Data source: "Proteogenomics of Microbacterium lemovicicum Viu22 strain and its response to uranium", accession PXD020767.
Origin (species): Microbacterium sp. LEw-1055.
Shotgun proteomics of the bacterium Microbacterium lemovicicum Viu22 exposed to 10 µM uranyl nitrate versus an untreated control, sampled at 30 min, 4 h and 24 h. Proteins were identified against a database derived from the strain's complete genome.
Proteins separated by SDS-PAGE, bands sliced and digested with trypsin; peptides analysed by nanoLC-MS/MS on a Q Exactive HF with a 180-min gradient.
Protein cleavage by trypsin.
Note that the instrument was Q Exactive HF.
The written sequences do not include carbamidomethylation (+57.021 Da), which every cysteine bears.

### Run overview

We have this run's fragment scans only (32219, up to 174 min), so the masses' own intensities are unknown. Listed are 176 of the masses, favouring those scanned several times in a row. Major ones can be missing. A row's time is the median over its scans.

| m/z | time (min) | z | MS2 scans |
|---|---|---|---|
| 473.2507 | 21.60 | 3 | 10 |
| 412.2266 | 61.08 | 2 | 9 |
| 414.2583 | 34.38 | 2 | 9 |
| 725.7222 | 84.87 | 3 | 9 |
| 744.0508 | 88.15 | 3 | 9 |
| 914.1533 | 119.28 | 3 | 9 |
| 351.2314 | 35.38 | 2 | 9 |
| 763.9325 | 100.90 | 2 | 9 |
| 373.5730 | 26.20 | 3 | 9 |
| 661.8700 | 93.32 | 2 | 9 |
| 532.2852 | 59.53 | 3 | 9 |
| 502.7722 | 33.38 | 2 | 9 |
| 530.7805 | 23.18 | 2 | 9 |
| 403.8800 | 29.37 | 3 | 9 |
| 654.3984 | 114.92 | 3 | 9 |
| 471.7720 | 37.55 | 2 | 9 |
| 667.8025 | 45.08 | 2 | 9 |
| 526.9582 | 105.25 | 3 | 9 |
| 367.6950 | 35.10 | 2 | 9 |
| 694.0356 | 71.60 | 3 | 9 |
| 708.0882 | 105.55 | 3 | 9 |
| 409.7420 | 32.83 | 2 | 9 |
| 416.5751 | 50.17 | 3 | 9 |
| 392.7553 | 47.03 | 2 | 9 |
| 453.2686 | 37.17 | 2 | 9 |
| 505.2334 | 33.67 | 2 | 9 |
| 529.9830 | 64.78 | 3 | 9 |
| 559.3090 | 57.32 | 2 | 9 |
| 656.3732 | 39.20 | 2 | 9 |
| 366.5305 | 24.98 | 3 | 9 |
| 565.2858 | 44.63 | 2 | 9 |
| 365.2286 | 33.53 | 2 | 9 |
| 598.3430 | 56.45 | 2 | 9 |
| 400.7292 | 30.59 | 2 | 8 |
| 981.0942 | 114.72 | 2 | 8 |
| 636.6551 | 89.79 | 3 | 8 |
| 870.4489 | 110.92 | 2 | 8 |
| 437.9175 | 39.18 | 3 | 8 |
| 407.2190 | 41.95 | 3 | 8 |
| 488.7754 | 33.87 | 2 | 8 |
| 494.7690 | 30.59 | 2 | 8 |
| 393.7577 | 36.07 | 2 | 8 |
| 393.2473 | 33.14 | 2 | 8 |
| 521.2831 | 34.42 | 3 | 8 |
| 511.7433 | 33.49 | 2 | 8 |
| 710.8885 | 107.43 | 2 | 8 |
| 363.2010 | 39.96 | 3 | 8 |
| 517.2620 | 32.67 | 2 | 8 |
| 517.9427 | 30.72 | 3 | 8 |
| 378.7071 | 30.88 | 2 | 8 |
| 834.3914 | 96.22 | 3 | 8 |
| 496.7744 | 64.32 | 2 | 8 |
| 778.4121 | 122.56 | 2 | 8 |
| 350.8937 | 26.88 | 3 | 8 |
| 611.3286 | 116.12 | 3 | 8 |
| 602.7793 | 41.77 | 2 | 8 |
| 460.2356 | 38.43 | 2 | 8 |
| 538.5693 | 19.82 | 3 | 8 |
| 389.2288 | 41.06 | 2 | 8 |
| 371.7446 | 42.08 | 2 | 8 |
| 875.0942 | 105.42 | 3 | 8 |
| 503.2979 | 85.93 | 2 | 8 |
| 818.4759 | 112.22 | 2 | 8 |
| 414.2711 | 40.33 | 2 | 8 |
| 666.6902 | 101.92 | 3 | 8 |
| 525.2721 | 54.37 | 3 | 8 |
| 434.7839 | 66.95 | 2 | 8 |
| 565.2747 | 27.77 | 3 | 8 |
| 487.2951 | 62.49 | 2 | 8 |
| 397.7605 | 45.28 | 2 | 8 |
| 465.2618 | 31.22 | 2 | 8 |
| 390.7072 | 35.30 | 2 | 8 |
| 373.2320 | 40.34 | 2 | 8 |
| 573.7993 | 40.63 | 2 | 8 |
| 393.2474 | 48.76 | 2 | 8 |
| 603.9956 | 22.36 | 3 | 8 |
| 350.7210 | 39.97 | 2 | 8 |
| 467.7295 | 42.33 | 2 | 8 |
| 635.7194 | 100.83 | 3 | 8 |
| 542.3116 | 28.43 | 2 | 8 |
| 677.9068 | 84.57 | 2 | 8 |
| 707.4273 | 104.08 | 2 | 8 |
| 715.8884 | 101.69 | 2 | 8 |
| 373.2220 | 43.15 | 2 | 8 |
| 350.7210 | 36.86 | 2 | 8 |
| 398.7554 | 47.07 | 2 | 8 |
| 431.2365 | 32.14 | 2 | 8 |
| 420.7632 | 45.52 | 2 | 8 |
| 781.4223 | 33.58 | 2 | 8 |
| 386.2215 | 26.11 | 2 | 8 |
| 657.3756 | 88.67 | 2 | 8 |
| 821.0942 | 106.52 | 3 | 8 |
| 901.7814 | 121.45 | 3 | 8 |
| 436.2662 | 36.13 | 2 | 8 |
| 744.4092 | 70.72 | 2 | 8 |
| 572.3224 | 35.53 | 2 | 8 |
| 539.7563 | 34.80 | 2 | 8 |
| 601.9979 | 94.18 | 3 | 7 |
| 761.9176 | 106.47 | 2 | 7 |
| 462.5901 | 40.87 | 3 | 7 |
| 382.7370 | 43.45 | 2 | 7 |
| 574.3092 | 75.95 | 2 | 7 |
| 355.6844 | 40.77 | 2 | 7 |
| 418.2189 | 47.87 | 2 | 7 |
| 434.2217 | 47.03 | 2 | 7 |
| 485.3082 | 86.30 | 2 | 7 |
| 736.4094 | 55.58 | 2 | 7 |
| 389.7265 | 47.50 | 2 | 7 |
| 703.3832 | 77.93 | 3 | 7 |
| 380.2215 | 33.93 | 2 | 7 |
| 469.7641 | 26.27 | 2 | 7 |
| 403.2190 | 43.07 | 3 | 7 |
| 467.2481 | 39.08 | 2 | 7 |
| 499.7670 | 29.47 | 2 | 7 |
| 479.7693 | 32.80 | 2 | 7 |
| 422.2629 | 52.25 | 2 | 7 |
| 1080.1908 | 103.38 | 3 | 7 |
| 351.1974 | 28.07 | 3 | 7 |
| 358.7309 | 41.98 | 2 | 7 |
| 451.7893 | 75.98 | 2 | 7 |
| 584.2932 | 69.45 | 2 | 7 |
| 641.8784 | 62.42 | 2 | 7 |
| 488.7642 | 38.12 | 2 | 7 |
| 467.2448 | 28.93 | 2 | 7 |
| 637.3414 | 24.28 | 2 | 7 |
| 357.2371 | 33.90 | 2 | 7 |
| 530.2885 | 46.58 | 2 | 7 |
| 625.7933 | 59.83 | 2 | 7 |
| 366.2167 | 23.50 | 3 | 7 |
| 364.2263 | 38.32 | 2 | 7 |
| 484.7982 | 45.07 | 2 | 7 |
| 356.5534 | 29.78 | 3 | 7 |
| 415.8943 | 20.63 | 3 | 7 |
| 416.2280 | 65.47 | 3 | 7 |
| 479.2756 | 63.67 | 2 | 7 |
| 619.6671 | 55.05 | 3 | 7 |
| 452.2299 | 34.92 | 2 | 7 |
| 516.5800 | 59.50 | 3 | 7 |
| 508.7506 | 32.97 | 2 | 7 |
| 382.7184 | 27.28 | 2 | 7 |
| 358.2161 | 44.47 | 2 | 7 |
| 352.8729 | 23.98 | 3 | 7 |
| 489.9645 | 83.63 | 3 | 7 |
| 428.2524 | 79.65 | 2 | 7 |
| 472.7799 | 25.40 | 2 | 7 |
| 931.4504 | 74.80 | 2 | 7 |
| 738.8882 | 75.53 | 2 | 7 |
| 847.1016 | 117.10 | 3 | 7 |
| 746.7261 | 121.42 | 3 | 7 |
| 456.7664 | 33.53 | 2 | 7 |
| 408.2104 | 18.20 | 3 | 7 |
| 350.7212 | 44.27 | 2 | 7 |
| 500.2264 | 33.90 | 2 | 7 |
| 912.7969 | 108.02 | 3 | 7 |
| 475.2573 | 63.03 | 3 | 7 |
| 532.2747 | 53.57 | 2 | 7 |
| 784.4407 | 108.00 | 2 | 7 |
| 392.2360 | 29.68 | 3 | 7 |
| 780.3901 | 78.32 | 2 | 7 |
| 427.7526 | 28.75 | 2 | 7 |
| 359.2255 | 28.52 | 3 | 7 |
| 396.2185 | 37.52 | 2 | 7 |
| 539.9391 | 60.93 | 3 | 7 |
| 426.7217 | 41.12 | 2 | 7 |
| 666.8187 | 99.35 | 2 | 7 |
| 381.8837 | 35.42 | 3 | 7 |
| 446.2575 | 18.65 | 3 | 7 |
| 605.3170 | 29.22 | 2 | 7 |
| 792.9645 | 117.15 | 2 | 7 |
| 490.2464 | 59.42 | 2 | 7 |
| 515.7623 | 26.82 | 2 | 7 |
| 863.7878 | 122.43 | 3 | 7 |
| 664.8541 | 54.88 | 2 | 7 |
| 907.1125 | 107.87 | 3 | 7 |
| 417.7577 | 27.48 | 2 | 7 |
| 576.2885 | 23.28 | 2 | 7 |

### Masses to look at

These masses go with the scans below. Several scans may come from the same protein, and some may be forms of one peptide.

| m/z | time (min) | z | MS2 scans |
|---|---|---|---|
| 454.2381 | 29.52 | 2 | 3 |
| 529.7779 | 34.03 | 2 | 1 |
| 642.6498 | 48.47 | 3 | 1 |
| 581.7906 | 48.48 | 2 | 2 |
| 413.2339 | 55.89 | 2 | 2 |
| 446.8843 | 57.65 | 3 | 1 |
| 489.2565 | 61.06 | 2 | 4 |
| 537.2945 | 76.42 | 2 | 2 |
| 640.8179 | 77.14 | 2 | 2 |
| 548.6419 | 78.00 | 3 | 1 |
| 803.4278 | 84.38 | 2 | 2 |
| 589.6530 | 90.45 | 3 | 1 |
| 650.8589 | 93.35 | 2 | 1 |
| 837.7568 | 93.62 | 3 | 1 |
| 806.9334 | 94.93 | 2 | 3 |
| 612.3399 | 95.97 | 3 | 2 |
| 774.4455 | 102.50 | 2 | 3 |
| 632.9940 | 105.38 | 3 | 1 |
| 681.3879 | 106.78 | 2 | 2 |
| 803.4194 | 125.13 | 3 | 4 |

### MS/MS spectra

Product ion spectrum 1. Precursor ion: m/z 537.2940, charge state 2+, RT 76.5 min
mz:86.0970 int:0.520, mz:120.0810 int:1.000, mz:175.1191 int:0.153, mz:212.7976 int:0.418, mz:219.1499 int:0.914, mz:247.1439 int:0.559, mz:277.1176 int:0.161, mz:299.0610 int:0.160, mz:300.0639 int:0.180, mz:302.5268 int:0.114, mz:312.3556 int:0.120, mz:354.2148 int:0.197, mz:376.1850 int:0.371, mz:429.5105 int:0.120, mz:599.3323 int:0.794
Fragment assignments: 175.1191 -> y1 +R, 599.3323 -> y5, 247.1439 -> b2 +VF, 376.1850 -> b3 +E, 354.2148 -> y3-NH3, 219.1499 -> a2, 277.1176 -> int. FE, 120.0810 -> immonium F
Top hit: VFEVPMPVR (confidence 0.98)
Source protein: DNA polymerase III subunit alpha (DC432_02430, A0A2T7WYB5, Microbacterium testaceum)

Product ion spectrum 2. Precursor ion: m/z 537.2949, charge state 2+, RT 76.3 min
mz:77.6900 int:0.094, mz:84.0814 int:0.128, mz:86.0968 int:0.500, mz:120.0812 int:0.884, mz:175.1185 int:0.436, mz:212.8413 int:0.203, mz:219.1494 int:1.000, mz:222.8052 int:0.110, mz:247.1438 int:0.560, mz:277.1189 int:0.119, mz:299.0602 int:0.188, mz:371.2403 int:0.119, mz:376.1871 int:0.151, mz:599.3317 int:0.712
The same precursor as scan 1 and at about the same time. Shared peaks include that scan's b2, b3, y1 and y5.
Fragment assignments: 175.1185 -> y1 +R, 371.2403 -> y3 +PV, 599.3317 -> y5 +PM, 247.1438 -> b2 +VF, 376.1871 -> b3 +E, 219.1494 -> a2, 277.1189 -> int. FE, 120.0812 -> immonium F
Top hit: VFEVPMPVR (confidence 0.99)
Source protein: DNA polymerase III subunit alpha (DC432_02430, A0A2T7WYB5, Microbacterium testaceum)

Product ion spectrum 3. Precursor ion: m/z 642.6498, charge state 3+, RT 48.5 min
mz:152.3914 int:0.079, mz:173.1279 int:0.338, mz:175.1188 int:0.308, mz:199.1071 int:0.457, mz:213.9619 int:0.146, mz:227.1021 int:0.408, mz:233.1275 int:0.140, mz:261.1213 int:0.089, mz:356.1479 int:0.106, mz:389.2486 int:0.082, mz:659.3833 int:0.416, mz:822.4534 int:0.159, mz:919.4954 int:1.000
Fragment assignments: 175.1188 -> y1 +R, 389.2486 -> y3 +IT, 659.3833 -> y6 +GNV, 822.4534 -> y7 +Y, 919.4954 -> y8 +P, 173.1279 -> a2, 199.1071 -> int. PE-CO, 227.1021 -> int. PE, 233.1275 -> int. PY-CO, 261.1213 -> int. PY, 356.1479 -> int. PEE
Top hit: LSPEEAENHPYGNVITR (confidence 0.90)
Source protein: Protein phosphatase (NS220_17860, A0A147ESK4, Microbacterium testaceum)

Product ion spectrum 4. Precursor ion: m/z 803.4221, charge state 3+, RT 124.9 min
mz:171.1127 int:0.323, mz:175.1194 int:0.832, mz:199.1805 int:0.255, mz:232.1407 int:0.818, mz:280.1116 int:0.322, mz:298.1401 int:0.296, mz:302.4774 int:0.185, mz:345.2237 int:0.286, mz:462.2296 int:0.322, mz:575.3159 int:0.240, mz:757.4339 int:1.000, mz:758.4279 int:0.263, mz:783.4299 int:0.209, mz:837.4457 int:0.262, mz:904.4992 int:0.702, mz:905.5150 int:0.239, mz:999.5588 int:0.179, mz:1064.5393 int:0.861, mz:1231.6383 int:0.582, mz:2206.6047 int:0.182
Fragment assignments: 175.1194 -> y1 +R, 232.1407 -> y2 +G, 345.2237 -> y3 +L, 757.4339 -> y7, 904.4992 -> y8 +F, 1064.5393 -> y9 +C, 171.1127 -> b2 +AV, 783.4299 -> b7, 1231.6383 -> b11
Top hit: AVLDDRLPFFGICFGNQLLGR (confidence 0.90)

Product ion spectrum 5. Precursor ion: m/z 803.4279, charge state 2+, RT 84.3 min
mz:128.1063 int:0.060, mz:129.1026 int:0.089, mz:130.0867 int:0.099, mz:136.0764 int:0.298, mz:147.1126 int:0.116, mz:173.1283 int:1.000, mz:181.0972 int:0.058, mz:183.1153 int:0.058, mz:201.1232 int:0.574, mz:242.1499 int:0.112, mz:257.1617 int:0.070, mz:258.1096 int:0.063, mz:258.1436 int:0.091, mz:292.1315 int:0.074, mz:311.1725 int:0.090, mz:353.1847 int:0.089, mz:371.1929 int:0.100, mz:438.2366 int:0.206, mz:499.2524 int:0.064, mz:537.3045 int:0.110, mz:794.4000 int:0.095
Fragment assignments: 147.1126 -> y1 +K, 438.2366 -> y3 +YQ, 537.3045 -> y4 +V, 794.4000 -> y6 +QE, 201.1232 -> b2 +SI, 129.1026 -> y1-H2O, 130.0867 -> y1-NH3, 257.1617 -> y2-H2O, 258.1436 -> y2-NH3, 183.1153 -> b2-H2O, 311.1725 -> b4-H2O, 173.1283 -> a2, 242.1499 -> int. QL, 258.1096 -> int. EQ, 292.1315 -> int. YQ, 353.1847 -> int. LEQ-H2O, 371.1929 -> int. LEQ, 499.2524 -> int. EQLQ, 136.0764 -> immonium Y
Top hit: SIAGLEQLQEVYQK (confidence 0.90)

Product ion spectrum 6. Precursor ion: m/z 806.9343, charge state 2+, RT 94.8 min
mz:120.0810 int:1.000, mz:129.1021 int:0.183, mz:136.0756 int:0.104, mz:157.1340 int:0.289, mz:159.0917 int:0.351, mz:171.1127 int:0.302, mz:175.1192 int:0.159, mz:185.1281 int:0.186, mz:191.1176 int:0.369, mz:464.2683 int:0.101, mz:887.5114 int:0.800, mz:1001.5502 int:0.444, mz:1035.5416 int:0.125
Fragment assignments: 175.1192 -> y1 +R, 464.2683 -> y4 +AFA, 887.5114 -> y8, 1001.5502 -> y9 +N, 171.1127 -> b2 +LG, 157.1340 -> int. IA-CO, 185.1281 -> int. IA, 120.0810 -> immonium F, 159.0917 -> immonium W
Top hit: LGAPSWNPNVIAFAR (confidence 0.90)

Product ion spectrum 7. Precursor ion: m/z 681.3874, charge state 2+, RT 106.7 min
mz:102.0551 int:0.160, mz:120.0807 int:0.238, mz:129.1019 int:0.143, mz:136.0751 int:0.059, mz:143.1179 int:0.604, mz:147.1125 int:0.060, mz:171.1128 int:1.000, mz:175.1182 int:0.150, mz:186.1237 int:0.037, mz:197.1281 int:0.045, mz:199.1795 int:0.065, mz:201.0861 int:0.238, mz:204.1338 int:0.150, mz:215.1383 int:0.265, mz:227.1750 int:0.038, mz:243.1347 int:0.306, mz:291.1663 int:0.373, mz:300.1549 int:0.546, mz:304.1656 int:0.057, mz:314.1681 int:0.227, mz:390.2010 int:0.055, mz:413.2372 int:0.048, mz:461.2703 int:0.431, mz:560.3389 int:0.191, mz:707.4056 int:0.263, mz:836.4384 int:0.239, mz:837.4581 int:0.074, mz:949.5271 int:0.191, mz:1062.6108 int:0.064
Fragment assignments: 147.1125 -> y1 +K, 204.1338 -> y2 +G, 291.1663 -> y3 +S, 461.2703 -> y5 +GL, 560.3389 -> y6 +V, 707.4056 -> y7 +F, 836.4384 -> y8 +E, 949.5271 -> y9 +L, 1062.6108 -> y10 +L, 171.1128 -> b2 +VA, 300.1549 -> b3 +E, 413.2372 -> b4 +L, 129.1019 -> y1-H2O, 186.1237 -> y2-H2O, 143.1179 -> a2, 199.1795 -> int. LL-CO, 201.0861 -> int. AE, 215.1383 -> int. EL-CO, 227.1750 -> int. LL, 243.1347 -> int. EL, 304.1656 -> int. FVG, 314.1681 -> int. AEL, 390.2010 -> int. LEF, 102.0551 -> immonium E, 120.0807 -> immonium F
Top hit: VAELLEFVGLSGK (confidence 0.99)

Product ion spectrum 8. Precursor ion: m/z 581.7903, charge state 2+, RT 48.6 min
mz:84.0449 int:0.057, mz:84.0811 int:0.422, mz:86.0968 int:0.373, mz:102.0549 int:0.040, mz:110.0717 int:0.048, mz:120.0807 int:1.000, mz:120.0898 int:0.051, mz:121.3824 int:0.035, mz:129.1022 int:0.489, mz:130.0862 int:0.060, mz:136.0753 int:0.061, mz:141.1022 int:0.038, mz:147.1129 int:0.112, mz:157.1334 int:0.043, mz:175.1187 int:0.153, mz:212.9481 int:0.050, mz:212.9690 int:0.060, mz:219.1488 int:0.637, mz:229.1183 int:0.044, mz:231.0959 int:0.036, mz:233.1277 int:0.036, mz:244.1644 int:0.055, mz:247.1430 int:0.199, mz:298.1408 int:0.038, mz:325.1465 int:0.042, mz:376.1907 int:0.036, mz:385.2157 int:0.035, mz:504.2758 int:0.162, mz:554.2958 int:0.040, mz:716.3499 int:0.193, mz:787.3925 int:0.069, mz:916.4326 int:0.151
Fragment assignments: 175.1187 -> y1 +R, 504.2758 -> y4 +ESL, 716.3499 -> y6 +PD, 787.3925 -> y7 +A, 916.4326 -> y8 +E, 247.1430 -> b2 +FV, 219.1488 -> a2, 229.1183 -> int. VE, 298.1408 -> int. EAP, 84.0449 -> immonium E-H2O, 86.0968 -> immonium L/I, 102.0549 -> immonium E, 120.0807 -> immonium F
Top hit: FVEAPDESLR (confidence 0.99)

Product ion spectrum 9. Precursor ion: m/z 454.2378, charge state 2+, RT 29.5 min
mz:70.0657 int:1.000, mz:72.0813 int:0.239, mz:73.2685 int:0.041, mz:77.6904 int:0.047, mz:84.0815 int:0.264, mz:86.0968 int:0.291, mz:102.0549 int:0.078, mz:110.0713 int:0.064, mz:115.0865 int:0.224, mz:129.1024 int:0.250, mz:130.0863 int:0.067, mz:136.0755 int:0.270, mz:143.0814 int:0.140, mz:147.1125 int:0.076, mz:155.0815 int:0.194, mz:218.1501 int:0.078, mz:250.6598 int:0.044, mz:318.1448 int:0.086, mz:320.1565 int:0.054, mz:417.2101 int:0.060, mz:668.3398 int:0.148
Fragment assignments: 147.1125 -> y1 +K, 218.1501 -> y2 +A, 668.3398 -> y6, 143.0814 -> b2 +AA, 129.1024 -> y1-H2O, 130.0863 -> y1-NH3, 115.0865 -> a2, 155.0815 -> int. PG, 318.1448 -> int. PGY, 417.2101 -> int. PGYV, 70.0657 -> immonium P, 72.0813 -> immonium V, 84.0815 -> immonium K-NH3, 136.0755 -> immonium Y
Top hit: AAPGYVMAK (confidence 0.99)

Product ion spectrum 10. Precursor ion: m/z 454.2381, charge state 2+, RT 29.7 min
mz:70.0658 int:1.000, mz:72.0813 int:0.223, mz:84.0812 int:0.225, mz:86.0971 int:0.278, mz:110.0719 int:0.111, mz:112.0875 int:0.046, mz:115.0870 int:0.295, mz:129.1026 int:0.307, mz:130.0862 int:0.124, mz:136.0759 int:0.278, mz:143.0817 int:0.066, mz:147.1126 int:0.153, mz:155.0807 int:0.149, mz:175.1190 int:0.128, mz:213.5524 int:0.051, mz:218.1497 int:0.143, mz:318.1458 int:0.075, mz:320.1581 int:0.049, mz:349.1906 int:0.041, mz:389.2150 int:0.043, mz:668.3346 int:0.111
Same precursor as scan 9 and at about the same time. The peaks in common include that scan's b2, y1 and y2.
Fragment assignments: 147.1126 -> y1 +K, 218.1497 -> y2 +A, 349.1906 -> y3 +M, 143.0817 -> b2 +AA, 129.1026 -> y1-H2O, 130.0862 -> y1-NH3, 115.0870 -> a2, 155.0807 -> int. PG, 318.1458 -> int. PGY, 320.1581 -> int. GYV, 70.0658 -> immonium P, 72.0813 -> immonium V, 84.0812 -> immonium K-NH3, 136.0759 -> immonium Y
Top hit: AAPGYVMAK (confidence 0.99)

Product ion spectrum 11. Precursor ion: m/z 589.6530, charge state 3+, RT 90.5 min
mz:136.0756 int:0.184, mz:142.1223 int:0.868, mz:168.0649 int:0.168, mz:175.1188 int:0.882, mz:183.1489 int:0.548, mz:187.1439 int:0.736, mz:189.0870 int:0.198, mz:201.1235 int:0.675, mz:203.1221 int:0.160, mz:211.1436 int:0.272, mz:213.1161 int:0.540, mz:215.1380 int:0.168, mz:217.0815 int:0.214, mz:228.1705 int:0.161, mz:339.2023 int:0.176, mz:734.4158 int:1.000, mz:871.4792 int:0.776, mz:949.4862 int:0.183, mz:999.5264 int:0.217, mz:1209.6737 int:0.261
Fragment assignments: 175.1188 -> y1 +R, 339.2023 -> y5^2, 734.4158 -> y6 +G, 871.4792 -> y7 +H, 999.5264 -> y8 +Q, 1209.6737 -> y10 +PL, 215.1380 -> b2 +IT, 187.1439 -> a2, 183.1489 -> int. PL-CO, 189.0870 -> int. TD-CO, 211.1436 -> int. PL, 217.0815 -> int. TD
Top hit: ITDLDPLQHGLIFER (confidence 0.99)
Source protein: DNA polymerase III subunit alpha (DC432_02430, A0A2T7WYB5, Microbacterium testaceum)

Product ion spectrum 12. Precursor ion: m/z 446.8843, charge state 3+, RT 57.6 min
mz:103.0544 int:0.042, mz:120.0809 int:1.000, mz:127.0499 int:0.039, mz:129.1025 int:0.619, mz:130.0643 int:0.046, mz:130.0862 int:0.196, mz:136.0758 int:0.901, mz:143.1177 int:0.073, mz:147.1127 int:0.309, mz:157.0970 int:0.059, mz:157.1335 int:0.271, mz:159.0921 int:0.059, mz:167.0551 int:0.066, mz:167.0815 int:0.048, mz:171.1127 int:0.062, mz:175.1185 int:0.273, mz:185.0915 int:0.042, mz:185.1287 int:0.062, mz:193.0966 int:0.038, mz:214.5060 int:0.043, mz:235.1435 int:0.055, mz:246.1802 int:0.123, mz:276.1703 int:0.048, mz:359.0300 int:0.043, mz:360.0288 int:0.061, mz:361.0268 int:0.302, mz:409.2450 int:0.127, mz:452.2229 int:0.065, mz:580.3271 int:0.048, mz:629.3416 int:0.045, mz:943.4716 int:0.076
Fragment assignments: 147.1127 -> y1 +K, 246.1802 -> y2 +V, 409.2450 -> y3 +Y, 276.1703 -> b2 +FK, 129.1025 -> y1-H2O, 130.0862 -> y1-NH3, 120.0809 -> immonium F, 136.0758 -> immonium Y
Top hit: FKFDGDGYYVK (confidence 0.99)
Source protein: DNA polymerase III subunit alpha (DC432_02430, A0A2T7WYB5, Microbacterium testaceum)

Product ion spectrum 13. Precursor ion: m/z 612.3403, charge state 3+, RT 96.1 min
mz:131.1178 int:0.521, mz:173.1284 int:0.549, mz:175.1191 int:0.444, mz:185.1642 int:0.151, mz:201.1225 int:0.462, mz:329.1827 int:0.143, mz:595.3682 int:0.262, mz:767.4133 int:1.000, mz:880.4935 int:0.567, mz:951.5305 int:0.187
Fragment assignments: 175.1191 -> y1 +R, 595.3682 -> y5, 767.4133 -> y7 +GD, 880.4935 -> y8 +L, 951.5305 -> y9 +A, 329.1827 -> b3 +LQS, 173.1284 -> int. SL-CO, 201.1225 -> int. SL
Top hit: LQSLVDDLALGDAVHLR (confidence 0.90)

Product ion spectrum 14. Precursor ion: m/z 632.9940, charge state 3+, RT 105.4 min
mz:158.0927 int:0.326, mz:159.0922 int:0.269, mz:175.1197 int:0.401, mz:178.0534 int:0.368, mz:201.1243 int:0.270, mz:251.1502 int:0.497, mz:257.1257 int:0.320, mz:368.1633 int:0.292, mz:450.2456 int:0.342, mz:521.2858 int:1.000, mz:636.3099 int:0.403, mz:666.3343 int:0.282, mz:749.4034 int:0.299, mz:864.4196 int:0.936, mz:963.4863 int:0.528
Fragment assignments: 175.1197 -> y1 +R, 450.2456 -> y4 +AFG, 521.2858 -> y5 +A, 636.3099 -> y6 +D, 749.4034 -> y7 +L, 864.4196 -> y8 +D, 963.4863 -> y9 +V, 257.1257 -> b3 +QGA, 368.1633 -> b4-NH3, 666.3343 -> b6-H2O, 158.0927 -> a2, 251.1502 -> int. IH, 159.0922 -> immonium W
Top hit: QGAQWIHLVDLDAAFGR (confidence 0.99)
Source protein: 1-(5-phosphoribosyl)-5-[(5-phosphoribosylamino)methylideneamino] imidazole-4-carboxamide isomerase (hisA, A0A147F2I8, Microbacterium testaceum)

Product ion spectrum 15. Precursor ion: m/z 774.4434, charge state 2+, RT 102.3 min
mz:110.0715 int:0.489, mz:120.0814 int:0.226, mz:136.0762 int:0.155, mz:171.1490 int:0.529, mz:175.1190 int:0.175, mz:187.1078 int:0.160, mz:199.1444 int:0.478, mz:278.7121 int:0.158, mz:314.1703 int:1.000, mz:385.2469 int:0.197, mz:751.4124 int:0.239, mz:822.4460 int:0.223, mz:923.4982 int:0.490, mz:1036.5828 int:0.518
Fragment assignments: 175.1190 -> y1 +R, 751.4124 -> y7, 822.4460 -> y8 +A, 923.4982 -> y9 +T, 1036.5828 -> y10 +L, 199.1444 -> b2 +VV, 314.1703 -> b3 +D, 171.1490 -> a2, 187.1078 -> int. SV, 385.2469 -> int. VLTA, 136.0762 -> immonium Y
Top hit: VVDVVLTAAYSVVGR (confidence 0.99)

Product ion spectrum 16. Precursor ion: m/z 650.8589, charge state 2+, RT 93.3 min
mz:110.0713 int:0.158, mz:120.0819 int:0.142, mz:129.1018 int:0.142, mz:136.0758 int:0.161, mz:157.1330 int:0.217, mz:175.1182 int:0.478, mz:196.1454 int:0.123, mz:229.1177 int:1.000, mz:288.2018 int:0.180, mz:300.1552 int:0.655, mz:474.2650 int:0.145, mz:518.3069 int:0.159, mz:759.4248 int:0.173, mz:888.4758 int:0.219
Fragment assignments: 175.1182 -> y1 +R, 288.2018 -> y2 +L, 474.2650 -> y4 +GE, 888.4758 -> y8, 229.1177 -> b2 +ID, 300.1552 -> b3 +A
Top hit: IDALEATIGELR (confidence 0.99)

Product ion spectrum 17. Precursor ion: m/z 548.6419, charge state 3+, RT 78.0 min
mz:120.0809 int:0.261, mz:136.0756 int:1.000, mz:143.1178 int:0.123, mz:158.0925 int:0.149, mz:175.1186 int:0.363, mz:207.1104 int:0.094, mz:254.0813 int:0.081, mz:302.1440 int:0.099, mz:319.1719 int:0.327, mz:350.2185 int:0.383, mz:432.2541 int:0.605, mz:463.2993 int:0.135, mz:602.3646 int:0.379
Fragment assignments: 175.1186 -> y1 +R, 319.1719 -> y3 +SG, 432.2541 -> y4 +I, 602.3646 -> y6 +GI, 350.2185 -> b3 +VLH, 463.2993 -> b4 +I, 158.0925 -> y1-NH3, 302.1440 -> y3-NH3, 136.0756 -> immonium Y
Top hit: VLHIVTSYEGIISGR (confidence 0.90)

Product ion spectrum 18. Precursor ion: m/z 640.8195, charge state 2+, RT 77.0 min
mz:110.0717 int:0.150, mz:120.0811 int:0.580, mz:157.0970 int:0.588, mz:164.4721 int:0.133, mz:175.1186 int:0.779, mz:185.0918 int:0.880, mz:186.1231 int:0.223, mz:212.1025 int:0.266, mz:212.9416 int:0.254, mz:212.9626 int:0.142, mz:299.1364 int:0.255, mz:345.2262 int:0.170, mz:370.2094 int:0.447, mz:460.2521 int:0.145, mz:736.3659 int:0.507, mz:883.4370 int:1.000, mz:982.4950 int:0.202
Fragment assignments: 175.1186 -> y1 +R, 345.2262 -> y3 +VA, 460.2521 -> y4 +D, 736.3659 -> y6 +FE, 883.4370 -> y7 +F, 982.4950 -> y8 +V, 185.0918 -> b2 +SP, 299.1364 -> b3 +N, 157.0970 -> a2, 212.1025 -> int. PN, 120.0811 -> immonium F
Top hit: SPNVFFEDVAR (confidence 0.99)
Source protein: Aldehyde dehydrogenase (DC432_14020, A0A2T7W3J8, Microbacterium testaceum)

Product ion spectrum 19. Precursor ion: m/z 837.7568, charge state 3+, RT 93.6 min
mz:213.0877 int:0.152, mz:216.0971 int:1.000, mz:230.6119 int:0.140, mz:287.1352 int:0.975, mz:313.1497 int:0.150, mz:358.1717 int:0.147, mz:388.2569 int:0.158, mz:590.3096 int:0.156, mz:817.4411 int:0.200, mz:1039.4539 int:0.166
Fragment assignments: 388.2569 -> y3 +QIK, 590.3096 -> y5 +SD, 817.4411 -> y8 +GGL, 216.0971 -> b2 +TN, 287.1352 -> b3 +A, 358.1717 -> b4 +A, 1039.4539 -> b11, 213.0877 -> int. PD
Top hit: TNAAPDPVASDLIGSGVEGGLSDQIK (confidence 0.90)

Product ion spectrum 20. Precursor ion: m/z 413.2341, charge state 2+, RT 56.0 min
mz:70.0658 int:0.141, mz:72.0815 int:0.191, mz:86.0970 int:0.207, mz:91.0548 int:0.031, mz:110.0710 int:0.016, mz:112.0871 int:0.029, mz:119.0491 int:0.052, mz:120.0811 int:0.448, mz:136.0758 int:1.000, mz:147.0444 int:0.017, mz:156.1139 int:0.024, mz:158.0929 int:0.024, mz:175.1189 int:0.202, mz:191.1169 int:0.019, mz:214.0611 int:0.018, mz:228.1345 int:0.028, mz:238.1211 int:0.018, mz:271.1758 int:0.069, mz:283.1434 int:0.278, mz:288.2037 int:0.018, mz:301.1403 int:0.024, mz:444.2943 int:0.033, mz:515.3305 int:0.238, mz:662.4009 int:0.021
Fragment assignments: 175.1189 -> y1 +R, 288.2037 -> y2 +L, 444.2943 -> y4 +GV, 515.3305 -> y5 +A, 662.4009 -> y6 +F, 158.0929 -> y1-NH3, 271.1758 -> y2-NH3, 283.1434 -> a2, 228.1345 -> int. AGV, 72.0815 -> immonium V, 86.0970 -> immonium L/I, 112.0871 -> immonium R-NH3, 120.0811 -> immonium F, 136.0758 -> immonium Y
Top hit: YFAGVLR (confidence 0.99)
Source protein: Aldehyde dehydrogenase (DC432_14020, A0A2T7W3J8, Microbacterium testaceum)

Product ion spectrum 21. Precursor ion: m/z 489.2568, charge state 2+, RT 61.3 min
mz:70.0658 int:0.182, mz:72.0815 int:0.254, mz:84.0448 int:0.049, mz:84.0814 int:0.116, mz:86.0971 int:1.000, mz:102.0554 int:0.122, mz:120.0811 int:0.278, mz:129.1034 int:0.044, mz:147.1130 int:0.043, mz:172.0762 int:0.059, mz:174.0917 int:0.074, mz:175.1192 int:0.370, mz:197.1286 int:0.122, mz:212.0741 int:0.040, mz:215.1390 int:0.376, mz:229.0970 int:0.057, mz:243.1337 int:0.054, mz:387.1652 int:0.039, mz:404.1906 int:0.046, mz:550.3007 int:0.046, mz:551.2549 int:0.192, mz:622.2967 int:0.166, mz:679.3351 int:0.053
Fragment assignments: 175.1192 -> y1 +R, 404.1906 -> y3 +ND, 551.2549 -> y4 +F, 622.2967 -> y5 +A, 243.1337 -> b2 +EL, 387.1652 -> y3-NH3, 102.0554 -> a1, 215.1390 -> a2, 84.0448 -> immonium E-H2O, 86.0971 -> immonium L/I, 120.0811 -> immonium F
Top hit: ELLAFNDR (confidence 0.99)
Source protein: ABC transporter substrate-binding protein (F6W70_17080, A0AAD3WZU6, Microbacterium maritypicum)

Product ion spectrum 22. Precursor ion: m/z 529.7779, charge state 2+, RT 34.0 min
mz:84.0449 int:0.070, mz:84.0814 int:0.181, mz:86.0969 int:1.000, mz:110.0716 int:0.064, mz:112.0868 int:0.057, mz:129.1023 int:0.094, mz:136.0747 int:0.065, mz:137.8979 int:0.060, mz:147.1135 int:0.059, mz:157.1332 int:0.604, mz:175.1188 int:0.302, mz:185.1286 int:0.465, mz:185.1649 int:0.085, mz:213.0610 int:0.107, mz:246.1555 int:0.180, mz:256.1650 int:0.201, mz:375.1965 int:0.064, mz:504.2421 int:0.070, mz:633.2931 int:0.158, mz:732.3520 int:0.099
Fragment assignments: 175.1188 -> y1 +R, 246.1555 -> y2 +A, 375.1965 -> y3 +E, 504.2421 -> y4 +E, 732.3520 -> y6 +VE, 185.1286 -> b2 +AL, 256.1650 -> b3 +A, 157.1332 -> a2, 84.0449 -> immonium E-H2O, 86.0969 -> immonium L/I, 112.0868 -> immonium R-NH3
Top hit: ALAAVEEEAR (confidence 0.99)

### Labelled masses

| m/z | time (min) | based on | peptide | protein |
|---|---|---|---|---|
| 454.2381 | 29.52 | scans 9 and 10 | AAPGYVMAK | - |
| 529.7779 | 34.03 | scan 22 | ALAAVEEEAR | - |
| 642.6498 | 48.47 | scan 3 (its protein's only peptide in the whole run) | LSPEEAENHPYGNVITR | Protein phosphatase (A0A147ESK4) (rests on one peptide) |
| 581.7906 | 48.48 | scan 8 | FVEAPDESLR | - |
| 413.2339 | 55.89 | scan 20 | YFAGVLR | Aldehyde dehydrogenase (A0A2T7W3J8) |
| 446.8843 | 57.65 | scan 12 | FKFDGDGYYVK | DNA polymerase III subunit alpha (A0A2T7WYB5) |
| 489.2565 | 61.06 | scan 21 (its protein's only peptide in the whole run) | ELLAFNDR | ABC transporter substrate-binding protein (A0AAD3WZU6) (rests on one peptide) |
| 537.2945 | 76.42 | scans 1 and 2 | VFEVPMPVR | DNA polymerase III subunit alpha (A0A2T7WYB5) |
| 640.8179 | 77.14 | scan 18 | SPNVFFEDVAR | Aldehyde dehydrogenase (A0A2T7W3J8) |
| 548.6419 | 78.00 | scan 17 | VLHIVTSYEGIISGR | - |
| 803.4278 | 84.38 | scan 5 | SIAGLEQLQEVYQK | - |
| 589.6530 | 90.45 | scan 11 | ITDLDPLQHGLIFER | DNA polymerase III subunit alpha (A0A2T7WYB5) |
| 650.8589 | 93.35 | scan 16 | IDALEATIGELR | - |
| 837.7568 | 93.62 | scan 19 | TNAAPDPVASDLIGSGVEGGLSDQIK | - |
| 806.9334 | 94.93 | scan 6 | LGAPSWNPNVIAFAR | - |
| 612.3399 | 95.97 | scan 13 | LQSLVDDLALGDAVHLR | - |
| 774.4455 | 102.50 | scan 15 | VVDVVLTAAYSVVGR | - |
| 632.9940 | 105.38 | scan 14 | QGAQWIHLVDLDAAFGR | hisA |
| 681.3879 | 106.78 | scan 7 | VAELLEFVGLSGK | - |
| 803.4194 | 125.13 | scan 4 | AVLDDRLPFFGICFGNQLLGR | - |

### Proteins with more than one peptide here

- Scans 1, 2, 11 and 12: 3 peptides of DNA polymerase III subunit alpha (DC432_02430, A0A2T7WYB5, Microbacterium testaceum). These scans cover residues 252-262, 389-403 and 1143-1151 of its 1170 residues.
- Scans 18 and 20: 2 peptides of Aldehyde dehydrogenase (DC432_14020, A0A2T7W3J8, Microbacterium testaceum). These scans cover residues 136-142 and 276-286 of its 516 residues.